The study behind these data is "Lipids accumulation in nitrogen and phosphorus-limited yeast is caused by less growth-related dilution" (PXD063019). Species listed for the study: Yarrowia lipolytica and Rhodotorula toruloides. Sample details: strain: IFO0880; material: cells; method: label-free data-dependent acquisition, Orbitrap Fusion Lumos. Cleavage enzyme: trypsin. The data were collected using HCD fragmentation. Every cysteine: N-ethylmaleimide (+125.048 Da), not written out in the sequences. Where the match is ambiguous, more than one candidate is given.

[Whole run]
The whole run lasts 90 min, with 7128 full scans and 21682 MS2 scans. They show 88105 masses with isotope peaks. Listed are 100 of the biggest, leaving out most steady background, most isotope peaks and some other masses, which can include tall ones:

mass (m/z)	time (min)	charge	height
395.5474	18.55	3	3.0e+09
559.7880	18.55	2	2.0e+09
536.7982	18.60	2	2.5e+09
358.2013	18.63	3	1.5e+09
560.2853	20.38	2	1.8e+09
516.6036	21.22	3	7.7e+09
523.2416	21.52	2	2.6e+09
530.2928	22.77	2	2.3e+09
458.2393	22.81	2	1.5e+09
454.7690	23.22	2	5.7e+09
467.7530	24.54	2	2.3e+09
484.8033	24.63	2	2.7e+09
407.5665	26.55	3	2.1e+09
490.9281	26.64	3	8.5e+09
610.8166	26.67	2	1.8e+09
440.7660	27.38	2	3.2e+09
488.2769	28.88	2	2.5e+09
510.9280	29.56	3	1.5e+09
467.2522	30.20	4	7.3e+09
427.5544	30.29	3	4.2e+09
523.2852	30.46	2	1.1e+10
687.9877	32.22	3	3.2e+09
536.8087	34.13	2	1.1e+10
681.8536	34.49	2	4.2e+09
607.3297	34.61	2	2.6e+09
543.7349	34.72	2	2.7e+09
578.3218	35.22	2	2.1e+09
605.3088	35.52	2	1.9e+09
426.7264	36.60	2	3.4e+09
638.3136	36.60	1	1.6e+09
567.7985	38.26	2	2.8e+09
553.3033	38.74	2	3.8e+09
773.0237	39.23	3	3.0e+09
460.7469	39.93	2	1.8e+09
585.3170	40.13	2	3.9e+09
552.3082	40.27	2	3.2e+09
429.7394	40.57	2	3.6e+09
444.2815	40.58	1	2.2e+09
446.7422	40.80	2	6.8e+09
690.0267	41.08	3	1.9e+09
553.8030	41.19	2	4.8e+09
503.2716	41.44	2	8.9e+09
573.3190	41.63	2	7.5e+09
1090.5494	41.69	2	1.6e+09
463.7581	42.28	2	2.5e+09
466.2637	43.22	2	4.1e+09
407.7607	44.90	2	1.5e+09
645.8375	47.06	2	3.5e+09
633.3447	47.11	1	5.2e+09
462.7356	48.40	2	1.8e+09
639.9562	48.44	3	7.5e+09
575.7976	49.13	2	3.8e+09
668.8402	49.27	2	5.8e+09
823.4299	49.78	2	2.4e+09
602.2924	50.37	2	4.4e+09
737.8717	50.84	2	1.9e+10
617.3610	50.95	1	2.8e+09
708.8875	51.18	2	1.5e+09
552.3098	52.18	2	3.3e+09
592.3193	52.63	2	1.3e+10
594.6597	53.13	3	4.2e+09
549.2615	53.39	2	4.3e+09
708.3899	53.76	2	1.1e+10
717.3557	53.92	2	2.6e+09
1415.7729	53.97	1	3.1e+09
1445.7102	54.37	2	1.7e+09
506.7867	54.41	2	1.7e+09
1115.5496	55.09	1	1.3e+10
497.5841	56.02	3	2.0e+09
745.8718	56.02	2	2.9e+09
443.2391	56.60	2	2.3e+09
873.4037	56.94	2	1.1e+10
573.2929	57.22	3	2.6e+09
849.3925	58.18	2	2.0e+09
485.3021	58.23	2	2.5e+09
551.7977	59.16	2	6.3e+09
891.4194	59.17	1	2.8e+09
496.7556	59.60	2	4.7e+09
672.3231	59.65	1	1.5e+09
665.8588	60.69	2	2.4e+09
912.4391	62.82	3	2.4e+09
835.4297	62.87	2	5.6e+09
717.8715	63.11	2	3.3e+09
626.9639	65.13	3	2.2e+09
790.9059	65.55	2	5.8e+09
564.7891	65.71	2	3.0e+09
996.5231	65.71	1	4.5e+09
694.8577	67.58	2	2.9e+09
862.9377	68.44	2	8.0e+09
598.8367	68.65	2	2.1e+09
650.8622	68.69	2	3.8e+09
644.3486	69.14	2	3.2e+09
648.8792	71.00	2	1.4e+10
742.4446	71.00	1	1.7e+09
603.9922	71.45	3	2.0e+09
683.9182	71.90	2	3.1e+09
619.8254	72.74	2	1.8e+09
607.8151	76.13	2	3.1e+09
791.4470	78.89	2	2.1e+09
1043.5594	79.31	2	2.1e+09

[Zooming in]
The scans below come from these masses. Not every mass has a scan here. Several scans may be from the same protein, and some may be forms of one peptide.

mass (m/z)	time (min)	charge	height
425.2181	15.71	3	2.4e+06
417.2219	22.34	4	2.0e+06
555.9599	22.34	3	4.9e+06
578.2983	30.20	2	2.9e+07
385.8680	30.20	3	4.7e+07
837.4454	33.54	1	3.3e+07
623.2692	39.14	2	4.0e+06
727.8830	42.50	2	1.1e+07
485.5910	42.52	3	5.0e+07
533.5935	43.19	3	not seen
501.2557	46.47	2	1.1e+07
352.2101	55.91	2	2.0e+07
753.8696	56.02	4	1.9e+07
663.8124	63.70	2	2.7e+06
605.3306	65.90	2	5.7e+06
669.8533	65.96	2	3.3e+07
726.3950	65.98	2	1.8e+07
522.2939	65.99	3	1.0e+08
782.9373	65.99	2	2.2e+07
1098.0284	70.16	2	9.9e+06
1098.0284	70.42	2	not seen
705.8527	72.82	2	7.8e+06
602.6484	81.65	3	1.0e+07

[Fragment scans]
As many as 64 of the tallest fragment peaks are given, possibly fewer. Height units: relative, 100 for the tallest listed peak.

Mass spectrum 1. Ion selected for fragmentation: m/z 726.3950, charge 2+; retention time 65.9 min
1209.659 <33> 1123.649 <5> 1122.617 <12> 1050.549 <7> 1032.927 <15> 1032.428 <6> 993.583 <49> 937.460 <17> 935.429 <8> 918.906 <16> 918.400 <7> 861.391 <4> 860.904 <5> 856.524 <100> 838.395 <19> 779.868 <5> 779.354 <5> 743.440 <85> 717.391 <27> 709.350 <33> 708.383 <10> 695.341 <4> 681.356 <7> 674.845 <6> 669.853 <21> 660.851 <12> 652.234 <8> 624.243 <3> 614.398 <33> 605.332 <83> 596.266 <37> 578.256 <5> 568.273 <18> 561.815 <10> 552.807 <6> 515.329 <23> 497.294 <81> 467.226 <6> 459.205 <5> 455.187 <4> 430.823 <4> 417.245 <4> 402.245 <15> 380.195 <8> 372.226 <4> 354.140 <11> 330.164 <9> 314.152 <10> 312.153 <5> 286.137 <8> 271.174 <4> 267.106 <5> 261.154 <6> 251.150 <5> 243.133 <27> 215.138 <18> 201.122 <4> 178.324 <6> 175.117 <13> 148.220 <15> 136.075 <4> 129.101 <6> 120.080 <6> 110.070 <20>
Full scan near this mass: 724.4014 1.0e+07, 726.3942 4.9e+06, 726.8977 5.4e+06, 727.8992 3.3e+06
Assignments:
  175.117 y1 +R
  402.245 y3 +NL
  515.329 y4 +L
  614.398 y5 +V
  743.440 y6 +E
  372.226 y6++
  856.524 y7 +L
  993.583 y8 +H
  497.294 y8++
  1122.617 y9 +E
  561.815 y9++
  1209.659 y10 +S
  605.332 y10++
  669.853 y11++ +E
  243.133 b2 +LE
  330.164 b3 +S
  459.205 b4 +E
  596.266 b5 +H
  709.350 b6 +L
  838.395 b7 +E
  937.460 b8 +V
  1050.549 b9 +L
  271.174 y2-NH3
  552.807 y9-H2O++
  660.851 y11-H2O++
  312.153 b3-H2O
  578.256 b5-H2O
  215.138 a2
  568.273 a5
  681.356 a6
  717.391 precursor-H2O++
  251.150 internal-HL
  267.106 internal-EH
  354.140 internal-SEH
  380.195 internal-EHL
  467.226 internal-SEHL
  110.070 imm(H)
Likeliest peptide: LESEHLEVLNLR, firm, 99%
Source protein: Uncharacterized protein (FGENESH: predicted gene_15.223, A0A0K3CUW2)

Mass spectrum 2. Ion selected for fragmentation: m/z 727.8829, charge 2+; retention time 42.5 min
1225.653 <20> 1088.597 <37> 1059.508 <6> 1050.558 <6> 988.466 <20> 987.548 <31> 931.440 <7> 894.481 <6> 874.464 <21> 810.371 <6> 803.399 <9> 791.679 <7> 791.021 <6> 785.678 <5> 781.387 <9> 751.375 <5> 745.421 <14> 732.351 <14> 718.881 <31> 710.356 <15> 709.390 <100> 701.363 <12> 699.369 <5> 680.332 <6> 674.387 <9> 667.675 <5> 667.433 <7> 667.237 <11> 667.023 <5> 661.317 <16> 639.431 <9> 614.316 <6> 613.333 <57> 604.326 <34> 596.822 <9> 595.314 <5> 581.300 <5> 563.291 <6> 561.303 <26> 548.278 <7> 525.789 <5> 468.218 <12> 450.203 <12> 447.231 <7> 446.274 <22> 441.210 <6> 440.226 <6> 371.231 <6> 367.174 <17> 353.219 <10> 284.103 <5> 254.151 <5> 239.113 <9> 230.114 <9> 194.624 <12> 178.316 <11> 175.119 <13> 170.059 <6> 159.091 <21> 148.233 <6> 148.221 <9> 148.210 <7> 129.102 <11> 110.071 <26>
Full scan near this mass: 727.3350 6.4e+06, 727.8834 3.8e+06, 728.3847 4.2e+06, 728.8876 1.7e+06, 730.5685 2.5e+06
Assignments:
  175.119 y1 +R
  446.274 y4 +GTL
  561.303 y5 +N(deam)
  674.387 y6 +L
  745.421 y7 +A
  874.464 y8 +E
  987.548 y9 +L
  1088.597 y10 +T
  1225.653 y11 +H
  613.333 y11++
  230.114 b2 +TQ
  367.174 b3 +H
  468.218 b4 +T
  581.300 b5 +L
  710.356 b6 +E
  781.387 b7 +A
  894.481 b8 +L
  604.326 y11-H2O++
  563.291 b5-H2O
  440.226 a4
  718.881 precursor-H2O++
  239.113 internal-HT
  110.071 imm(H)
Likeliest peptide: TQHTLEALN(deam)GTLR, firm, 99%
Source protein: Costars-domain containing protein (FGENESH: predicted gene_11.24, A0A0K3CLT4)

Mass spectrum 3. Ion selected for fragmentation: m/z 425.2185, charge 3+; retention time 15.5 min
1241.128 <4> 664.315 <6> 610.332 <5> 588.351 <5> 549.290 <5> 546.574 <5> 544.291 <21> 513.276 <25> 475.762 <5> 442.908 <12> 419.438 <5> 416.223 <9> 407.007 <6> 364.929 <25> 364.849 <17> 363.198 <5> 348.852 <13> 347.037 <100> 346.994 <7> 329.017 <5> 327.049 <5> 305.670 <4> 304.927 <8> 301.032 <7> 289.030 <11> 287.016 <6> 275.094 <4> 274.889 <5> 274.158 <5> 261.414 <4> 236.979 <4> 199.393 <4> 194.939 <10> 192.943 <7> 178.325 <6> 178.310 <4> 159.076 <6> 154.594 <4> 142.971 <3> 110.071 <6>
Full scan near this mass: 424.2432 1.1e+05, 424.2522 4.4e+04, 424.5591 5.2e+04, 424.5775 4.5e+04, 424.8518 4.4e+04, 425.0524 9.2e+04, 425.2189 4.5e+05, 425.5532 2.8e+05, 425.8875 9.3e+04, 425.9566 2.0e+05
Assignments:
  416.223 y4
  513.276 y5 +P
  610.332 y6 +P
  305.670 y6++
  475.762 y9++ +RPS
  544.291 y10++ +H
  363.198 y10+++
  664.315 b6
  159.076 a2
  110.071 imm(H)
Likeliest peptide: DAHRPSPPSGPR, good, 90%
Source protein: Uncharacterized protein (AAT19DRAFT_13386, A0A2T0AEE1)

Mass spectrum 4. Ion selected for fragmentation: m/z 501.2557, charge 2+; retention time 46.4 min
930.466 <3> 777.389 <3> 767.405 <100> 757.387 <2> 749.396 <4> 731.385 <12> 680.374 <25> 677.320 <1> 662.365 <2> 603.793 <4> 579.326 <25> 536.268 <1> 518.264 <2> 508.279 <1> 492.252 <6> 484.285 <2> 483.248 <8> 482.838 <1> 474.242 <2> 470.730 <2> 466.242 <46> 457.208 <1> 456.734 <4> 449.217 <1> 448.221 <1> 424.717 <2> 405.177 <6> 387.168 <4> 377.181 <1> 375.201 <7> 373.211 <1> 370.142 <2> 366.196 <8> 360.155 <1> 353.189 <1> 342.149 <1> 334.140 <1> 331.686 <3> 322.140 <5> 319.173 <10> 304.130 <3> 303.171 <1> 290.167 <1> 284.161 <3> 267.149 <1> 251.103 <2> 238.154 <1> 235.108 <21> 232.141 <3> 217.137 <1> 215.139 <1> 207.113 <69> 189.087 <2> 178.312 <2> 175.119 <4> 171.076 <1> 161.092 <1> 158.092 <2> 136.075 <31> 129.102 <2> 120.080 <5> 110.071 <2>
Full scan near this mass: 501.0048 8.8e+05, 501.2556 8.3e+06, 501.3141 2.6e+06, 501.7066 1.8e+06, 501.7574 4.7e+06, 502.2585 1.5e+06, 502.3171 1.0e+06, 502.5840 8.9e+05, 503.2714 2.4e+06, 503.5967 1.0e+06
Assignments:
  175.119 y1 +R
  232.141 y2 +G
  319.173 y3 +S
  466.242 y4 +F
  579.326 y5 +L
  290.167 y5++
  680.374 y6 +T
  767.405 y7 +S
  930.466 y8 +Y
  235.108 b2 +AY
  322.140 b3 +S
  536.268 b5 +TL
  158.092 y1-NH3
  449.217 y4-NH3
  662.365 y6-H2O
  331.686 y6-H2O++
  749.396 y7-H2O
  375.201 y7-H2O++
  456.734 y8-H2O++
  304.130 b3-H2O
  405.177 b4-H2O
  518.264 b5-H2O
  207.113 a2
  508.279 a5
  492.252 precursor-H2O++
  161.092 internal-ST-CO
  171.076 internal-ST-H2O
  189.087 internal-ST
  215.139 internal-TL
  251.103 internal-YS
  120.080 imm(F)
  136.075 imm(Y)
Likeliest peptide: AYSTLFSGR, firm, 99%
Source protein: Phenol 2-monooxygenase (AAT19DRAFT_12923, A0A2T0AD14)

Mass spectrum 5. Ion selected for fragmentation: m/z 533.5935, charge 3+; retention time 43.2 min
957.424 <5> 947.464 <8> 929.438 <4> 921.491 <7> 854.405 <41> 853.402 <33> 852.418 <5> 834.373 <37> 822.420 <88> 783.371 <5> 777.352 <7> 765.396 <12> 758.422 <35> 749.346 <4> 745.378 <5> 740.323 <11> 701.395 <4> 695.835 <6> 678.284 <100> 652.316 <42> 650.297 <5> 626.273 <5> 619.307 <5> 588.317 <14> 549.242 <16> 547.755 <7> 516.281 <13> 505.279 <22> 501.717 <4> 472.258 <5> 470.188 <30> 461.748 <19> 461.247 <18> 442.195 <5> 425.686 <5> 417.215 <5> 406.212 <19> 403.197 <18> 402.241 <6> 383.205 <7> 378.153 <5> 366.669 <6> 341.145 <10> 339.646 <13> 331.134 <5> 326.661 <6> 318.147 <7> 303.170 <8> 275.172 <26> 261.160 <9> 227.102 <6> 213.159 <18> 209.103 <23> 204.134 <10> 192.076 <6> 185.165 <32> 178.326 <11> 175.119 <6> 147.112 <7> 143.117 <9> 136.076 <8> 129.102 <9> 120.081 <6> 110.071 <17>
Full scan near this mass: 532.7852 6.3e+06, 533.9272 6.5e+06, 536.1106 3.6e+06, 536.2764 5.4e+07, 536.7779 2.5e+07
Assignments:
  147.112 y1 +K
  204.134 y2 +G
  275.172 y3 +A
  406.212 y4 +M
  505.279 y5 +V
  652.316 y6 +M(ox)
  326.661 y6++
  765.396 y7 +L
  383.205 y7++
  822.420 y8 +G
  921.491 y9 +V
  461.247 y9++
  695.835 y13++
  209.103 b2 +AH
  549.242 b5 +PEN
  678.284 b6 +E
  339.646 b6++
  777.352 b7 +V
  834.373 b8 +G
  947.464 b9 +L
  547.755 b10++ +M(ox)
  129.102 y1-H2O
  588.317 y6-CH4SO
  318.147 y6-NH3++
  758.422 y8-CH4SO
  403.197 y8-NH3++
  331.134 b6-NH3++
  929.438 b9-H2O
  227.102 internal-PE
  341.145 internal-PEN
  378.153 internal-M(ox)VM
  417.215 internal-VGLM(ox)
  470.188 internal-PENE
  626.273 internal-PENEVG
  110.071 imm(H)
  461.748 y9++ M+1
Likeliest peptide: AHPENEVGLM(ox)VMAGK, firm, 99%
Source protein: VWFA domain-containing protein (FGENESH: predicted gene_1.63, A0A0K3C6D2)

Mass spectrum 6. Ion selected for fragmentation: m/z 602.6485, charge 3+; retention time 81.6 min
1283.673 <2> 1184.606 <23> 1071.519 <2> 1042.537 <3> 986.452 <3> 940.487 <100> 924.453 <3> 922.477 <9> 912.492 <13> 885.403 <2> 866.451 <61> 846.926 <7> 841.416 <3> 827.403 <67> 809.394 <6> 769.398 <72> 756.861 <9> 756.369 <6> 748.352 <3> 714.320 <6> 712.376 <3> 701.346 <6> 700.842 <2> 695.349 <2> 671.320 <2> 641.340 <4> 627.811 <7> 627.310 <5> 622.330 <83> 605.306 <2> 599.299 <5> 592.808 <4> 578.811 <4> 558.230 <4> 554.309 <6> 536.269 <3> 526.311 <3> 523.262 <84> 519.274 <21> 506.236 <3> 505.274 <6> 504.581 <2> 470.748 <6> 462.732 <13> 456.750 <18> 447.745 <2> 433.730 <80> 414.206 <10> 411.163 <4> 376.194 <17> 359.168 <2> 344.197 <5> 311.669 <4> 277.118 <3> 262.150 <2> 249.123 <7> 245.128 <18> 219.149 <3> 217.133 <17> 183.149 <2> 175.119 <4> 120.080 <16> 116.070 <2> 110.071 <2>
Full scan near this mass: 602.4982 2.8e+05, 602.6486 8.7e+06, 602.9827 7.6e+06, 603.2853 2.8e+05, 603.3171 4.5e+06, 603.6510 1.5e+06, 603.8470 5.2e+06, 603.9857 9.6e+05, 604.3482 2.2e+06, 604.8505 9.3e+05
Assignments:
  175.119 y1 +R
  262.150 y2 +S
  376.194 y3 +N
  523.262 y4 +F
  622.330 y5 +V
  311.669 y5++
  769.398 y6 +F
  866.451 y7 +P
  433.730 y7++
  695.349 y12++
  846.926 y15++ +GVF
  554.309 b5
  641.340 b6 +S
  712.376 b7 +A
  827.403 b8 +D
  414.206 b8++
  940.487 b9 +L
  470.748 b9++
  519.274 b10++ +P
  1184.606 b11 +F
  592.808 b11++
  1283.673 b12 +V
  359.168 y3-NH3
  506.236 y4-NH3
  605.306 y5-NH3
  809.394 b8-H2O
  922.477 b9-H2O
  526.311 a5
  912.492 a9
  217.133 internal-PF-CO
  245.128 internal-PF
  344.197 internal-PFV
  411.163 internal-HSAD
  110.071 imm(H)
  120.080 imm(F)
Likeliest peptide: LGVFHSADLPFVFNSR, firm, 99%
Source protein: BY PROTMAP: gi|472580555|gb|EMS18347.1| carboxylesterase type B [Rhodosporidium toruloides NP11] gi|647401877|emb|CDR48232.1| RHTO0S16e04104g1_1 [Rhodosporidium toruloides] (FGENESH: predicted gene_6.322, A0A0K3CCQ5)

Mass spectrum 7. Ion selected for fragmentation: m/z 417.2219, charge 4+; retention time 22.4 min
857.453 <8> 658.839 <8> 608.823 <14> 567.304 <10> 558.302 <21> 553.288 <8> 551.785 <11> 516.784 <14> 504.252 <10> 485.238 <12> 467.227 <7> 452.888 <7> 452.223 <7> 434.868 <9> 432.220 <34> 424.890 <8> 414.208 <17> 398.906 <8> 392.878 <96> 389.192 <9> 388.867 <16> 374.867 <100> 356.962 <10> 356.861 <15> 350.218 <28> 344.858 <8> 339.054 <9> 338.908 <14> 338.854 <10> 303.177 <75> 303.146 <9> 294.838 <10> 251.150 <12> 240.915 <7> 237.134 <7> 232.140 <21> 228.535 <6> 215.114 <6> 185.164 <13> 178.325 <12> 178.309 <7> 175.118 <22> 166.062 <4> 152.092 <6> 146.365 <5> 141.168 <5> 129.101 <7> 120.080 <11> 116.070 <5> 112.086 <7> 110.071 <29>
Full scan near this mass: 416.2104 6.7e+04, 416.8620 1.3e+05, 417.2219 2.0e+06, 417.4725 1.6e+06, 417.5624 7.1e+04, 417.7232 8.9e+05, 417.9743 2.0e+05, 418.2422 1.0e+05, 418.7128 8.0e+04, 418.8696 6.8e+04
Assignments:
  175.118 y1 +R
  232.140 y2 +G
  303.177 y3 +A
  152.092 y3++
  432.220 y4 +E
  551.785 y10++
  658.839 y12++ +VD
  485.238 y13+++ +H
  350.218 b3 +VLH
  516.784 b9++
  344.858 b9+++
  567.304 b10++ +T
  215.114 y2-NH3
  414.208 y4-H2O
  558.302 b10-H2O++
  608.823 b11-H2O++
  185.164 a2
  237.134 internal-HV
  251.150 internal-LH
  110.071 imm(H)
  112.086 imm(R-NH3)
Likeliest peptide: VLHVDNRPTTTEAGR, firm, 99%
Source protein: Phenol 2-monooxygenase (AAT19DRAFT_12923, A0A2T0AD14)

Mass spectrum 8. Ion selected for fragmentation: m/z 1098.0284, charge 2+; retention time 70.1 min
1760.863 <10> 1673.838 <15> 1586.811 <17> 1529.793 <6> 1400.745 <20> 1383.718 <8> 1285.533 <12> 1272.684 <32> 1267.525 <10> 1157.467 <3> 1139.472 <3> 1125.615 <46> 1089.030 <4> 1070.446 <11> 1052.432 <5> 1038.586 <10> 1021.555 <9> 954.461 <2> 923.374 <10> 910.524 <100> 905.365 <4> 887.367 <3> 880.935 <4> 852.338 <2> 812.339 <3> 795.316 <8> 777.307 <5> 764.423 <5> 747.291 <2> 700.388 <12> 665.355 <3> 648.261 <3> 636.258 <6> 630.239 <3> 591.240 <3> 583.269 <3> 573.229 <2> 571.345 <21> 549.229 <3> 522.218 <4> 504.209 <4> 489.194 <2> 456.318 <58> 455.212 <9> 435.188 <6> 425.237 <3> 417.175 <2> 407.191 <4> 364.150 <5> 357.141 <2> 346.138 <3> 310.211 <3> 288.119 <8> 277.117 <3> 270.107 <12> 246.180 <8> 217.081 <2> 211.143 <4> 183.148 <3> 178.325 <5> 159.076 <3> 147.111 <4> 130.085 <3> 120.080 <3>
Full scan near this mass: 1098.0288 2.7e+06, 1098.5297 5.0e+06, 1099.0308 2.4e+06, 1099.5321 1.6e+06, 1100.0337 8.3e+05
Assignments:
  147.111 y1 +K
  246.180 y2 +V
  456.318 y4 +PL
  571.345 y5 +D
  700.388 y6 +E
  910.524 y8 +PL
  1038.586 y9 +Q
  1125.615 y10 +S
  1272.684 y11 +F
  1400.745 y12 +Q
  1529.793 y13 +E
  1586.811 y14 +G
  1673.838 y15 +S
  1760.863 y16 +S
  880.935 y16++
  159.076 b2 +AS
  288.119 b3 +E
  435.188 b4 +F
  522.218 b5 +S
  795.316 b8 +SGE
  923.374 b9 +Q
  1070.446 b10 +F
  1157.467 b11 +S
  1285.533 b12 +Q
  130.085 y1-NH3
  1021.555 y9-NH3
  1383.718 y12-NH3
  270.107 b3-H2O
  417.175 b4-H2O
  504.209 b5-H2O
  591.240 b6-H2O
  648.261 b7-H2O
  777.307 b8-H2O
  905.365 b9-H2O
  1052.432 b10-H2O
  1139.472 b11-H2O
  1267.525 b12-H2O
  407.191 a4
  1089.030 precursor-H2O++
  183.148 internal-PL-CO
  211.143 internal-PL
  217.081 internal-SE
  277.117 internal-EF
  310.211 internal-PLV
  346.138 internal-SEF-H2O
  364.150 internal-SEF
  425.237 internal-DPLV
  455.212 internal-PLED
  665.355 internal-PLEDPL
  120.080 imm(F)
Likeliest peptide: ASEFSSGEQFSQPLEDPLVK, firm, 99%
Source protein: BY PROTMAP: gi|472584611|gb|EMS22197.1| WD repeat protein [Rhodosporidium toruloides NP11] gi|647399282|emb|CDR43849.1| RHTO0S08e06986g1_1 [Rhodosporidium toruloides] (FGENESH: predicted gene_5.542, A0A0K3CIS9)

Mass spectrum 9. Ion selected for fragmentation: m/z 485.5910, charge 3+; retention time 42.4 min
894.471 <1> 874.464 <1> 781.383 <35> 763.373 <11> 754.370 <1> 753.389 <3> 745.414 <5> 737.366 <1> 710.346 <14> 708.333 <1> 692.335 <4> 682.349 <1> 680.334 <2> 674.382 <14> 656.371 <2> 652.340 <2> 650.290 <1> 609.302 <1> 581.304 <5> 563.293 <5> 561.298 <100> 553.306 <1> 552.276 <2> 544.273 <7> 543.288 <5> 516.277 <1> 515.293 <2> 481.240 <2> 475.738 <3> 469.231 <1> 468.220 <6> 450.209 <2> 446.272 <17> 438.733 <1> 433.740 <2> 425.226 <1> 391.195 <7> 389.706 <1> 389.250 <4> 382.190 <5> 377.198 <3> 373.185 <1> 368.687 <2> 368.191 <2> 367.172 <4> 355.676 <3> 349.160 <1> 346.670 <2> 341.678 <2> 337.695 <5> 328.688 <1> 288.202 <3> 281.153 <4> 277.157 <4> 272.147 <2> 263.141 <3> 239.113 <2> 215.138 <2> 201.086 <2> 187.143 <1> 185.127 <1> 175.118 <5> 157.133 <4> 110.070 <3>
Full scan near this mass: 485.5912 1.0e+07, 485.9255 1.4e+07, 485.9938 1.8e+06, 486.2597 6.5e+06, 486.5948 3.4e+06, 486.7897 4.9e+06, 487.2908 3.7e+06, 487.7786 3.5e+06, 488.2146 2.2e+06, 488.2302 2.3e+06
The same neutral mass as scan 2, at another charge and at about the same time. Shared peaks include scan 2's b7, b8, y1, y4, y5, y6, y7 and y8.
Assignments:
  175.118 y1 +R
  288.202 y2 +L
  389.250 y3 +T
  446.272 y4 +G
  561.298 y5 +N(deam)
  281.153 y5++
  674.382 y6 +L
  337.695 y6++
  745.414 y7 +A
  874.464 y8 +E
  367.172 b3 +TQH
  468.220 b4 +T
  581.304 b5 +L
  710.346 b6 +E
  355.676 b6++
  781.383 b7 +A
  391.195 b7++
  894.471 b8 +L
  543.288 y5-H2O
  544.273 y5-NH3
  272.147 y5-H2O++
  656.371 y6-H2O
  328.688 y6-H2O++
  349.160 b3-H2O
  450.209 b4-H2O
  563.293 b5-H2O
  692.335 b6-H2O
  346.670 b6-H2O++
  763.373 b7-H2O
  382.190 b7-H2O++
  438.733 b8-H2O++
  553.306 a5
  682.349 a6
  753.389 a7
  157.133 internal-AL-CO
  185.127 internal-AL
  187.143 internal-TL-CO
  201.086 internal-EA
  215.138 internal-TL
  239.113 internal-HT
  481.240 internal-HTLE
  110.070 imm(H)
Likeliest peptide: TQHTLEALN(deam)GTLR, firm, 99%
Source protein: Costars-domain containing protein (FGENESH: predicted gene_11.24, A0A0K3CLT4)

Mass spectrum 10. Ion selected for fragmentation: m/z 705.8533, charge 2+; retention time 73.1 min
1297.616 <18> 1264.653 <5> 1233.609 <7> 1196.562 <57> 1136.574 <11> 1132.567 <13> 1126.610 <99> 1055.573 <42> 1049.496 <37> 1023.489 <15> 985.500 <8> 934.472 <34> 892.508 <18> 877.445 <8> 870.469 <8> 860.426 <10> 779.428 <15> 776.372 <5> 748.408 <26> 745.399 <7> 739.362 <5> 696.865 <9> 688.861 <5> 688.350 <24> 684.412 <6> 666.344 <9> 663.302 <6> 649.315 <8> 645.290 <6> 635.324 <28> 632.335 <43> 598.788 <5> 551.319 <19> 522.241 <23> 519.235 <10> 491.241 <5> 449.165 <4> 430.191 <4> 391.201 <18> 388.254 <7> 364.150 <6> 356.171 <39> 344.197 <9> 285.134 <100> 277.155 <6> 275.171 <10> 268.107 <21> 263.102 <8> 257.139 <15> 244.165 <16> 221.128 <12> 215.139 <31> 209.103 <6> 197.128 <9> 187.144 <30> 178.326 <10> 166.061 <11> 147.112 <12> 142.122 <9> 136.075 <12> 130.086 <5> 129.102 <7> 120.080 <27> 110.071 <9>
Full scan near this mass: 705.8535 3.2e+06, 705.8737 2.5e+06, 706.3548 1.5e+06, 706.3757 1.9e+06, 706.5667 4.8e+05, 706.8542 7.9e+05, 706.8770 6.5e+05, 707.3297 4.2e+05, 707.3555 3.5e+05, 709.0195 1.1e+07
Assignments:
  147.112 y1 +K
  244.165 y2 +P
  391.201 y3 +M(ox)
  522.241 y4 +M
  635.324 y5 +L
  748.408 y6 +L
  877.445 y7 +E
  934.472 y8 +G
  1049.496 y9 +D
  1196.562 y10 +F
  598.788 y10++
  1297.616 y11 +T
  649.315 y11++
  215.139 b2 +IT
  663.302 b6
  776.372 b7 +L
  129.102 y1-H2O
  130.086 y1-NH3
  684.412 y6-CH4SO
  860.426 y7-NH3
  870.469 y8-CH4SO
  985.500 y9-CH4SO
  1132.567 y10-CH4SO
  1233.609 y11-CH4SO
  197.128 b2-H2O
  344.197 b3-H2O
  645.290 b6-H2O
  187.144 a2
  364.150 internal-TFD
  449.165 internal-FDGE
  120.080 imm(F)
Likeliest peptide: ITFDGELLMM(ox)PK, good, 95%
Source protein: Costars-domain containing protein (FGENESH: predicted gene_11.24, A0A0K3CLT4)
Further peaks fit a co-eluting peptide: FHAYLLDYLQK, charge 2, m/z 705.87; its peaks: y2 275.171, b2 285.134, b3 356.171, y3 388.254, b4 519.235, y4 551.319, y5 666.344, b6 745.399, y6 779.428, y7 892.508, b8 1023.489, y8 1055.573, y9 1126.610, b9 1136.574

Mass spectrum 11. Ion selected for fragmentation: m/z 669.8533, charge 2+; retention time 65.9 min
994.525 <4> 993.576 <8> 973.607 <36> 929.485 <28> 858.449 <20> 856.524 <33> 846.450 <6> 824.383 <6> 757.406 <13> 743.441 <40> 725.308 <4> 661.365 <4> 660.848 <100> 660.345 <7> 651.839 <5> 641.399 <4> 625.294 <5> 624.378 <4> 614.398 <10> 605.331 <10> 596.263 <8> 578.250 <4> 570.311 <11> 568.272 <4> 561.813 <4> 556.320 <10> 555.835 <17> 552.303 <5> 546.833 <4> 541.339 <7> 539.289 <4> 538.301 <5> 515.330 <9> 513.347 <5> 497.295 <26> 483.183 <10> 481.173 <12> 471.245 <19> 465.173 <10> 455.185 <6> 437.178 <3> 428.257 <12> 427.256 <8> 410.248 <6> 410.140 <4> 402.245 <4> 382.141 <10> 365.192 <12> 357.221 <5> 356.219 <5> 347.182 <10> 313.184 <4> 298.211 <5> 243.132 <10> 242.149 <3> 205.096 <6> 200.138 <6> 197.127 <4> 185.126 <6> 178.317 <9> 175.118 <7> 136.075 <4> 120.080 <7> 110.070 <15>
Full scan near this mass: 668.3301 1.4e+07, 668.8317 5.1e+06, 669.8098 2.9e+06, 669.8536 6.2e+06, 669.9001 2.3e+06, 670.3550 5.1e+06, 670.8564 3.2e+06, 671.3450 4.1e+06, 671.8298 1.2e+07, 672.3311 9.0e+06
Compared with scan 1, the neutral mass is about 113.08 Da lighter. The two peak together, so the shorter may have broken off the longer in the ion source. Recurring here: scan 1's y4, y5, y6, y7, y8, y8++, y9++ and y10++. Shifted by that mass: that scan's b5 to 483.183 (b4 here), b6 to 596.263 (b5 here), b7 to 725.308 (b6 here), b8 to 824.383 (b7 here).
Assignments:
  175.118 y1 +R
  402.245 y3 +NL
  515.330 y4 +L
  614.398 y5 +V
  743.441 y6 +E
  856.524 y7 +L
  993.576 y8 +H
  497.295 y8++
  561.813 y9++ +E
  605.331 y10++ +S
  483.183 b4
  596.263 b5 +L
  725.308 b6 +E
  824.383 b7 +V
  465.173 b4-H2O
  578.250 b5-H2O
  455.185 a4
  568.272 a5
  660.848 precursor-H2O++
  243.132 internal-LE
  110.070 imm(H)
Likeliest peptide: ESEHLEVLNLR, firm, 99%
Source protein: Uncharacterized protein (FGENESH: predicted gene_15.223, A0A0K3CUW2)

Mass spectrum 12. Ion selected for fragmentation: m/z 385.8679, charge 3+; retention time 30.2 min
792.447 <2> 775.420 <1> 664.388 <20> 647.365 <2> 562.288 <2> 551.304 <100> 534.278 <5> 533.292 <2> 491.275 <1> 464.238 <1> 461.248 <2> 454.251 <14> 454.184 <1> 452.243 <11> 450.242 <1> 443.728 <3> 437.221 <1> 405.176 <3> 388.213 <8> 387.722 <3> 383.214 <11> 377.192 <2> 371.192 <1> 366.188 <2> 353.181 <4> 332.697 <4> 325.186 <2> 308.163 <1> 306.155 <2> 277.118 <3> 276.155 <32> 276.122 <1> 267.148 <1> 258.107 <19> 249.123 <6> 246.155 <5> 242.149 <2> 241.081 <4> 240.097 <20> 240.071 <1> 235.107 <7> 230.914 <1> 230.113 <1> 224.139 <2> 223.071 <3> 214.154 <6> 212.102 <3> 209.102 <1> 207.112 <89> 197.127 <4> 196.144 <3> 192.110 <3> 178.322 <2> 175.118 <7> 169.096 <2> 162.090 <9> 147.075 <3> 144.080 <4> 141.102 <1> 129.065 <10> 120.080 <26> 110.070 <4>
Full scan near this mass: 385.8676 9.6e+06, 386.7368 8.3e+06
Assignments:
  175.118 y1 +R
  246.155 y2 +A
  383.214 y3 +H
  192.110 y3++
  454.251 y4 +A
  551.304 y5 +P
  276.155 y5++
  664.388 y6 +L
  332.697 y6++
  792.447 y7 +Q
  461.248 y8++ +E
  235.107 b2 +SF
  366.188 y3-NH3
  437.221 y4-NH3
  534.278 y5-NH3
  647.365 y6-NH3
  775.420 y7-NH3
  388.213 y7-NH3++
  452.243 y8-H2O++
  207.112 a2
  141.102 internal-PA-CO
  169.096 internal-PA
  209.102 internal-AH
  214.154 internal-QL-CO
  230.113 internal-EQ-CO
  240.097 internal-EQ-H2O
  242.149 internal-QL
  249.123 internal-FE-CO
  258.107 internal-EQ
  277.118 internal-FE
  306.155 internal-PAH
  353.181 internal-EQL-H2O
  371.192 internal-EQL
  377.192 internal-PAHA
  405.176 internal-FEQ
  110.070 imm(H)
  120.080 imm(F)
Likeliest peptide: SFEQLPAHAR, firm, 99%
Source protein: Uncharacterized protein (FGENESH: predicted gene_6.70, A0A0K3CFG6)

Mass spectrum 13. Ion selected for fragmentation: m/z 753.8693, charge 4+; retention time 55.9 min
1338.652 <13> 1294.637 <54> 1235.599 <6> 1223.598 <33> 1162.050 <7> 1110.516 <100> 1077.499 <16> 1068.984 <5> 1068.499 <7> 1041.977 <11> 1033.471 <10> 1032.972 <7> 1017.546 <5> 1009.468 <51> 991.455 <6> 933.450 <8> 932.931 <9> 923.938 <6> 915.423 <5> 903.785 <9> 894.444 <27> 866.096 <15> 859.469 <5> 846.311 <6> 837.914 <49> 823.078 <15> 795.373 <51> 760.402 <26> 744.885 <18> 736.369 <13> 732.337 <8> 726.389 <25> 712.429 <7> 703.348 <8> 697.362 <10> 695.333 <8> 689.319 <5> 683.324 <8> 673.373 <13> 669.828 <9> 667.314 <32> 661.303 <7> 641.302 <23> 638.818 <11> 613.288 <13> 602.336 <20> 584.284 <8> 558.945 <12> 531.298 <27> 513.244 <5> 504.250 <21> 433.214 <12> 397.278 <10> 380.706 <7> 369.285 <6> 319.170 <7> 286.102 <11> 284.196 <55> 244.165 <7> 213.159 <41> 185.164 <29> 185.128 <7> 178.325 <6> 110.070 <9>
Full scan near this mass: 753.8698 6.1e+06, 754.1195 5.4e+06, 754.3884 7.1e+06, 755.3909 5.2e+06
Assignments:
  531.298 y6
  602.336 y7 +A
  673.373 y8 +A
  760.402 y9 +S
  380.706 y9++
  859.469 y10 +V
  1017.546 y12 +SA
  1235.599 y14 +SM
  837.914 y19++
  558.945 y19+++
  894.444 y20++ +L
  823.078 y26+++
  866.096 y27+++ +E
  903.785 y28+++ +L
  991.455 b9
  613.288 b11++ +PH
  1338.652 b12 +L
  669.828 b12++
  932.931 b18++
  1041.977 b20++ +MS
  1077.499 b21++ +A
  703.348 y16-H2O++
  286.102 b3-H2O
  661.303 b12-NH3++
  923.938 b18-H2O++
  1032.972 b20-H2O++
  1033.471 b20-NH3++
  1068.499 b21-H2O++
  1068.984 b21-NH3++
  1162.050 b23-NH3++
  110.070 imm(H)
Likeliest peptide: DSTLESMARPHLPGPSTSMSAVSAAGGGGRK, firm, 99%
Source protein: Kinase (FGENESH: predicted gene_11.63, A0A0K3CR77)
Further peaks fit a co-eluting peptide: VLALTDVQYANSGR, charge 2, m/z 753.90; its peaks: b2 213.159, b3 284.196, y3 319.170, b4 397.278, y4 433.214, y5 504.250, y6 667.314, y7 795.373, y9 1009.468, y10 1110.516, y11 1223.598, y12 1294.637

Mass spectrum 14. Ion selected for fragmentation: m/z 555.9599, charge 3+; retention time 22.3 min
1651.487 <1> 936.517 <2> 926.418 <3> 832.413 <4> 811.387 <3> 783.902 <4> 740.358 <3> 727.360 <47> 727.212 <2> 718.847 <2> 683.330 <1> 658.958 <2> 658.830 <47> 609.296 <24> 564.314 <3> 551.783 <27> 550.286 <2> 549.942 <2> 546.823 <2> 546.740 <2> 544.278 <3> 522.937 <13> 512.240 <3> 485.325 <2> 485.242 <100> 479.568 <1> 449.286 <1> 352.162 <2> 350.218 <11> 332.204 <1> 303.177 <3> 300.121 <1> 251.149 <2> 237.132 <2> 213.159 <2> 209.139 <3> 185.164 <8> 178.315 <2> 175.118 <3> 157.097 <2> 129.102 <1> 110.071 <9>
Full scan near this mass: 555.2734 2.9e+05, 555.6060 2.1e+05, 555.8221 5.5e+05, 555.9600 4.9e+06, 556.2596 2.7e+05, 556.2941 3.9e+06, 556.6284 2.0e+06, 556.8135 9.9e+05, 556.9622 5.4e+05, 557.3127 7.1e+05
The same neutral mass as scan 7, at another charge and at about the same time. Recurring here: scan 7's b3, y1, y3, y10++, y12++ and y13+++.
Assignments:
  175.118 y1 +R
  303.177 y3 +AG
  832.413 y8
  551.783 y10++ +NR
  609.296 y11++ +D
  658.830 y12++ +V
  727.360 y13++ +H
  485.242 y13+++
  783.902 y14++ +L
  522.937 y14+++
  213.159 b2 +VL
  350.218 b3 +H
  449.286 b4 +V
  564.314 b5 +D
  718.847 y13-NH3++
  332.204 b3-H2O
  185.164 a2
  550.286 precursor-NH3+++
  209.139 internal-HV-CO
  237.132 internal-HV
  251.149 internal-LH
  352.162 internal-HVD
  110.071 imm(H)
Likeliest peptide: VLHVDNRPTTTEAGR, firm, 99%
Source protein: Phenol 2-monooxygenase (AAT19DRAFT_12923, A0A2T0AD14)

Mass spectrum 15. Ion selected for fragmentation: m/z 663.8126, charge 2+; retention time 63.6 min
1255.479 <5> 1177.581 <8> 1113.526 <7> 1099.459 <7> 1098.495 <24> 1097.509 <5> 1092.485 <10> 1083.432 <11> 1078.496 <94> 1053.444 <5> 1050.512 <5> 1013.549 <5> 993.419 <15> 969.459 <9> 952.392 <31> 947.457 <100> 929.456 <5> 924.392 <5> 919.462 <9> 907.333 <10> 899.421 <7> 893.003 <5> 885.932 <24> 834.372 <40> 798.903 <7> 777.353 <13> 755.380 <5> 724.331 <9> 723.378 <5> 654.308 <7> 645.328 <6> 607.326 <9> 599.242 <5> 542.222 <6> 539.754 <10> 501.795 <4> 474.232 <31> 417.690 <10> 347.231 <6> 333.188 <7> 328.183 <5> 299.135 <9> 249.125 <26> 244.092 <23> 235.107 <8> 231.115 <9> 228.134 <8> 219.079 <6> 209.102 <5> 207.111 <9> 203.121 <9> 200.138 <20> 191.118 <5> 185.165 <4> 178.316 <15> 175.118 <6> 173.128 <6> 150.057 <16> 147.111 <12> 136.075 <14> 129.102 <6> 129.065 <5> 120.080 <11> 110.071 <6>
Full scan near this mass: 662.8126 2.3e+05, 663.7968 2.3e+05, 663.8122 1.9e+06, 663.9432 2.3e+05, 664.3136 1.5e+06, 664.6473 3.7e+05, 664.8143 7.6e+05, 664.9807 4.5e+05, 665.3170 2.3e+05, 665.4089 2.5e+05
Against scan 5, this peptide measures about 272.15 Da lighter. Recurring here: that scan's b2, b7, b8 and b9.
Assignments:
  150.057 y1 +M
  249.125 y2 +V
  209.102 b2 +AH
  777.353 b7
  834.372 b8 +G
  417.690 b8++
  947.457 b9 +L
  474.232 b9++
  1078.496 b10 +M
  539.754 b10++
  231.115 y2-H2O
  929.456 b9-H2O
  919.462 a9
  244.092 internal-EN
  110.071 imm(H)
Likeliest peptide: AHPENEVGLMVM, firm, 99%
Source protein: VWFA domain-containing protein (FGENESH: predicted gene_1.63, A0A0K3C6D2)

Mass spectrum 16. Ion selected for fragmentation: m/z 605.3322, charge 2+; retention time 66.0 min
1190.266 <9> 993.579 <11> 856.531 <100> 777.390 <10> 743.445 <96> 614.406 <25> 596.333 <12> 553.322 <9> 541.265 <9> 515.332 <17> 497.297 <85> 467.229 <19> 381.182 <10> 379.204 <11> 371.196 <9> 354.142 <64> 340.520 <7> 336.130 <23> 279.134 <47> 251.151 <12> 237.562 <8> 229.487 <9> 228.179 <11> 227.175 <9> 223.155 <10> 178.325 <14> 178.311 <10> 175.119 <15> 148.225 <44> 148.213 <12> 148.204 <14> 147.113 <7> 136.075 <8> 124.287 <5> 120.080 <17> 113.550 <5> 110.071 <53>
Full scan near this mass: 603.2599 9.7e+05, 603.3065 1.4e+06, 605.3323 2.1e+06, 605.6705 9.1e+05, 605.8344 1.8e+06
Relative to scan 11, the neutral mass is about 129.04 Da lighter. Recurring here: scan 11's y1, y4, y5, y6, y7, y8 and y8++. Moved by the same mass: scan 11's b4 to 354.142 (b3 here), b5 to 467.229 (b4 here).
Assignments:
  175.119 y1 +R
  515.332 y4 +LNL
  614.406 y5 +V
  743.445 y6 +E
  856.531 y7 +L
  993.579 y8 +H
  497.297 y8++
  354.142 b3 +SEH
  467.229 b4 +L
  336.130 b3-H2O
  596.333 precursor-H2O++
  223.155 internal-HL-CO
  251.151 internal-HL
  110.071 imm(H)
Likeliest peptide: SEHLEVLNLR, firm, 99%
Source protein: Uncharacterized protein (FGENESH: predicted gene_15.223, A0A0K3CUW2)

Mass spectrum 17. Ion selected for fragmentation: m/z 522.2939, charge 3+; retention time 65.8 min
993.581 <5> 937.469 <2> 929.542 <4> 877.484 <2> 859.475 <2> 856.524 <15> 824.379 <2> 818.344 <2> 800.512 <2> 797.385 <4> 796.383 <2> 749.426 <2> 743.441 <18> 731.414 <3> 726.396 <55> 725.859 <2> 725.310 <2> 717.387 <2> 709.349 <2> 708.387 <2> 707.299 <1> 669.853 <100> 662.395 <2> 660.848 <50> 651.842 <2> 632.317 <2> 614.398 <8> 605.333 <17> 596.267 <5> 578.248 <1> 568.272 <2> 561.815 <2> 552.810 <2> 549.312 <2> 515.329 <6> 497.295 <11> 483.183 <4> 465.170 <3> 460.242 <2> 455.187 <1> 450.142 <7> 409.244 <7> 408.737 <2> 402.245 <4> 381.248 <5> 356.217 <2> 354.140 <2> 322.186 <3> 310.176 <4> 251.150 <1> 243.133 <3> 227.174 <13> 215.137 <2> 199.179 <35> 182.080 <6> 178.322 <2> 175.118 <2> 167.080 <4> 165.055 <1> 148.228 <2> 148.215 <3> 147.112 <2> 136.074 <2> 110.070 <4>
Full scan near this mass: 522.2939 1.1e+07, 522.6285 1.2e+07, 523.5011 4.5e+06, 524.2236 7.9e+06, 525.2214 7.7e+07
Compared with scan 1, the neutral mass is about 113.08 Da heavier. The two peak together, so the shorter may have broken off the longer in the ion source. The peaks in common include scan 1's y5, y6, y7, y8, y8++, y9++, y10++ and y11++. Shifted by that mass: scan 1's b2 to 356.217 (b3 here), b5 to 709.349 (b6 here).
Assignments:
  175.118 y1 +R
  402.245 y3 +NL
  515.329 y4 +L
  614.398 y5 +V
  743.441 y6 +E
  856.524 y7 +L
  993.581 y8 +H
  497.295 y8++
  561.815 y9++ +E
  605.333 y10++ +S
  669.853 y11++ +E
  726.396 y12++ +L
  227.174 b2 +LL
  356.217 b3 +E
  709.349 b6 +SEH
  552.810 y9-H2O++
  660.848 y11-H2O++
  717.387 y12-H2O++
  199.179 a2
  215.137 internal-LE-CO
  243.133 internal-LE
  251.150 internal-HL
  354.140 internal-SEH
  483.183 internal-ESEH
  110.070 imm(H)
Likeliest peptide: LLESEHLEVLNLR, firm, 99%
Source protein: Uncharacterized protein (FGENESH: predicted gene_15.223, A0A0K3CUW2)

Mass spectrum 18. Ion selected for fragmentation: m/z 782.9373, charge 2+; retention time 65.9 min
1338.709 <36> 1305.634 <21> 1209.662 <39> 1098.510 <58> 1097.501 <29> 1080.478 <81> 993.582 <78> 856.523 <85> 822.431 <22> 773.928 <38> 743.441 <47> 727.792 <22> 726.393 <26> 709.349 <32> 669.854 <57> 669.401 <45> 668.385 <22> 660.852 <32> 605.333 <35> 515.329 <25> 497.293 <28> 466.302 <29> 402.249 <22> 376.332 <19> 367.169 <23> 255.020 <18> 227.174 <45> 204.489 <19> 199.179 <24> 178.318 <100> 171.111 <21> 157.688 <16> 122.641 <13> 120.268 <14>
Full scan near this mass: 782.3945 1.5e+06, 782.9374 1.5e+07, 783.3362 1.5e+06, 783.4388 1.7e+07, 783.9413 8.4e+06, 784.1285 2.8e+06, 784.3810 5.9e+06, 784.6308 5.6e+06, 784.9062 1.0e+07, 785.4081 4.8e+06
Same neutral mass as scan 17, in a different charge state and at about the same time. The peaks in common include scan 17's y4, y6, y7, y8, y8++, y10++, y11++ and y12++.
Assignments:
  402.249 y3 +NLR
  515.329 y4 +L
  743.441 y6 +EV
  856.523 y7 +L
  993.582 y8 +H
  497.293 y8++
  1209.662 y10 +SE
  605.333 y10++
  1338.709 y11 +E
  669.854 y11++
  726.393 y12++ +L
  227.174 b2 +LL
  709.349 b6
  822.431 b7 +L
  660.852 y11-H2O++
  199.179 a2
  773.928 precursor-H2O++
Likeliest peptide: LLESEHLEVLNLR, firm, 99%
Source protein: Uncharacterized protein (FGENESH: predicted gene_15.223, A0A0K3CUW2)

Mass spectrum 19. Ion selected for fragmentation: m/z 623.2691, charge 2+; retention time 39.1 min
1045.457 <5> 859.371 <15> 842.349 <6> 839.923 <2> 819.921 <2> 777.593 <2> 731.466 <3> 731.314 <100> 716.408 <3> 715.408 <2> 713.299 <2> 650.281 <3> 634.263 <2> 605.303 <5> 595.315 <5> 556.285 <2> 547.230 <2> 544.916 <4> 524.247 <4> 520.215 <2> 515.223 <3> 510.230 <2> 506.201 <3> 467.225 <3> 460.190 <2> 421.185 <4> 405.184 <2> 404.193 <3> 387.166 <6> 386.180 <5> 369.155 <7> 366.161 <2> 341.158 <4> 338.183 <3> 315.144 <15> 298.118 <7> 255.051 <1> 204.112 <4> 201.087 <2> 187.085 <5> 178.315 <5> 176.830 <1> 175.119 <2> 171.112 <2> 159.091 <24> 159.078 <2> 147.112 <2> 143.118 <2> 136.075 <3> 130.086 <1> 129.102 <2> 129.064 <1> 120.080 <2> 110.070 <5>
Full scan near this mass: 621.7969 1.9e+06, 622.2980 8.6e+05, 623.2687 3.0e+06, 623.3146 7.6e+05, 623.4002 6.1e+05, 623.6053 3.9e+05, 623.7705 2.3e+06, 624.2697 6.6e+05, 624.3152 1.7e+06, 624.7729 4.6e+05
Assignments:
  175.119 y1 +R
  460.190 y3 +GC
  547.230 y4 +S
  634.263 y5 +S
  731.314 y6 +P
  366.161 y6++
  859.371 y7 +Q
  1045.457 y8 +W
  201.087 b2 +EA
  387.166 b3 +W
  515.223 b4 +Q
  713.299 y6-H2O
  842.349 y7-NH3
  421.185 y7-H2O++
  369.155 b3-H2O
  315.144 internal-WQ
  386.180 internal-AWQ
  159.091 imm(W)
Likeliest peptide: EAWQPSSGCR, firm, 99%
Source protein: BY PROTMAP: gi|472585619|gb|EMS23170.1| O-acetyltransferase [Rhodosporidium toruloides NP11] gi|647400695|emb|CDR46374.1| RHTO0S12e03818g1_1 [Rhodosporidium toruloides] (FGENESH: predicted gene_14.107, A0A0K3CTX8)

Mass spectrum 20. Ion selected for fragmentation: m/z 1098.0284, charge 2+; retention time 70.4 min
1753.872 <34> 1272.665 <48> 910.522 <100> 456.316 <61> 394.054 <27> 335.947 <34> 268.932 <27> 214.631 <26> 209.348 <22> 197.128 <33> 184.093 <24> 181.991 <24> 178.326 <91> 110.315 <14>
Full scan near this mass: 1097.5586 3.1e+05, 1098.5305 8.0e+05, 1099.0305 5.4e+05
Same precursor as scan 8 and at about the same time. Shared peaks include scan 8's y4, y8 and y11.
Assignments:
  456.316 y4
  910.522 y8
  1272.665 y11 +FSQ
Likeliest peptide: ASEFSSGEQFSQPLEDPLVK, tentative, 60%
Source protein: BY PROTMAP: gi|472584611|gb|EMS22197.1| WD repeat protein [Rhodosporidium toruloides NP11] gi|647399282|emb|CDR43849.1| RHTO0S08e06986g1_1 [Rhodosporidium toruloides] (FGENESH: predicted gene_5.542, A0A0K3CIS9), if the peptide is right

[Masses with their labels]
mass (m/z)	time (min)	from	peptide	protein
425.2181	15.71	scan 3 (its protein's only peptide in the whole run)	DAHRPSPPSGPR	Uncharacterized protein (A0A2T0AEE1) (rests on one peptide)
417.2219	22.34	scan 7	VLHVDNRPTTTEAGR	Phenol 2-monooxygenase (A0A2T0AD14)
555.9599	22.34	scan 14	VLHVDNRPTTTEAGR	Phenol 2-monooxygenase (A0A2T0AD14)
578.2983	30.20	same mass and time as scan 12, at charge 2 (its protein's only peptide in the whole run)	SFEQLPAHAR	Uncharacterized protein (A0A0K3CFG6) (rests on one peptide)
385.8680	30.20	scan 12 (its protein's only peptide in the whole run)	SFEQLPAHAR	Uncharacterized protein (A0A0K3CFG6) (rests on one peptide)
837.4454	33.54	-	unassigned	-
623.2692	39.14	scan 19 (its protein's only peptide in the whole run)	EAWQPSSGCR	BY PROTMAP: gi|472585619|gb|EMS23170.1| O-acetyltransferase [Rhodosporidium toruloides NP11] gi|647400695|emb|CDR46374.1| RHTO0S12e03818g1_1 [Rhodosporidium toruloides] (A0A0K3CTX8) (rests on one peptide)
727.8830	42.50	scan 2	TQHTLEALN(deam)GTLR	Costars-domain containing protein (A0A0K3CLT4)
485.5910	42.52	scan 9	TQHTLEALN(deam)GTLR	Costars-domain containing protein (A0A0K3CLT4)
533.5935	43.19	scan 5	AHPENEVGLM(ox)VMAGK	VWFA domain-containing protein (A0A0K3C6D2)
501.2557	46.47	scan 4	AYSTLFSGR	Phenol 2-monooxygenase (A0A2T0AD14)
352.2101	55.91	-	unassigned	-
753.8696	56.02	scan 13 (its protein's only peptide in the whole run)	DSTLESMARPHLPGPSTSMSAVSAAGGGGRK	Kinase (A0A0K3CR77) (rests on one peptide)
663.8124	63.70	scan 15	AHPENEVGLMVM	VWFA domain-containing protein (A0A0K3C6D2)
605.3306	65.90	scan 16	SEHLEVLNLR	Uncharacterized protein (A0A0K3CUW2)
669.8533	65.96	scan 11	ESEHLEVLNLR	Uncharacterized protein (A0A0K3CUW2)
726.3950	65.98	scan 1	LESEHLEVLNLR	Uncharacterized protein (A0A0K3CUW2)
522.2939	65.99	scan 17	LLESEHLEVLNLR	Uncharacterized protein (A0A0K3CUW2)
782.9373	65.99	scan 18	LLESEHLEVLNLR	Uncharacterized protein (A0A0K3CUW2)
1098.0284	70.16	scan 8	ASEFSSGEQFSQPLEDPLVK	BY PROTMAP: gi|472584611|gb|EMS22197.1| WD repeat protein [Rhodosporidium toruloides NP11] gi|647399282|emb|CDR43849.1| RHTO0S08e06986g1_1 [Rhodosporidium toruloides] (A0A0K3CIS9)
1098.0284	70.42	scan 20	ASEFSSGEQFSQPLEDPLVK (uncertain)	BY PROTMAP: gi|472584611|gb|EMS22197.1| WD repeat protein [Rhodosporidium toruloides NP11] gi|647399282|emb|CDR43849.1| RHTO0S08e06986g1_1 [Rhodosporidium toruloides] (A0A0K3CIS9), if the peptide is right
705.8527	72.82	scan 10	ITFDGELLMM(ox)PK	Costars-domain containing protein (A0A0K3CLT4)
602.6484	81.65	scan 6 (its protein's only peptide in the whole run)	LGVFHSADLPFVFNSR	BY PROTMAP: gi|472580555|gb|EMS18347.1| carboxylesterase type B [Rhodosporidium toruloides NP11] gi|647401877|emb|CDR48232.1| RHTO0S16e04104g1_1 [Rhodosporidium toruloides] (A0A0K3CCQ5) (rests on one peptide)

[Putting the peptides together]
- Scans 1, 11, 16, 17 and 18: 4 peptides of Uncharacterized protein (FGENESH: predicted gene_15.223, A0A0K3CUW2). These scans cover residues 256-268 of its 290 residues.
- Scans 2, 9 and 10: 2 peptides of Costars-domain containing protein (FGENESH: predicted gene_11.24, A0A0K3CLT4). These scans cover residues 45-57 and 65-76 of its 102 residues.
- Scans 4, 7 and 14: 2 peptides of Phenol 2-monooxygenase (AAT19DRAFT_12923, A0A2T0AD14). These scans cover residues 88-102 and 460-468 of its 740 residues.
- Scans 5 and 15: 2 peptides of VWFA domain-containing protein (FGENESH: predicted gene_1.63, A0A0K3C6D2). These scans cover residues 43-57 of its 401 residues.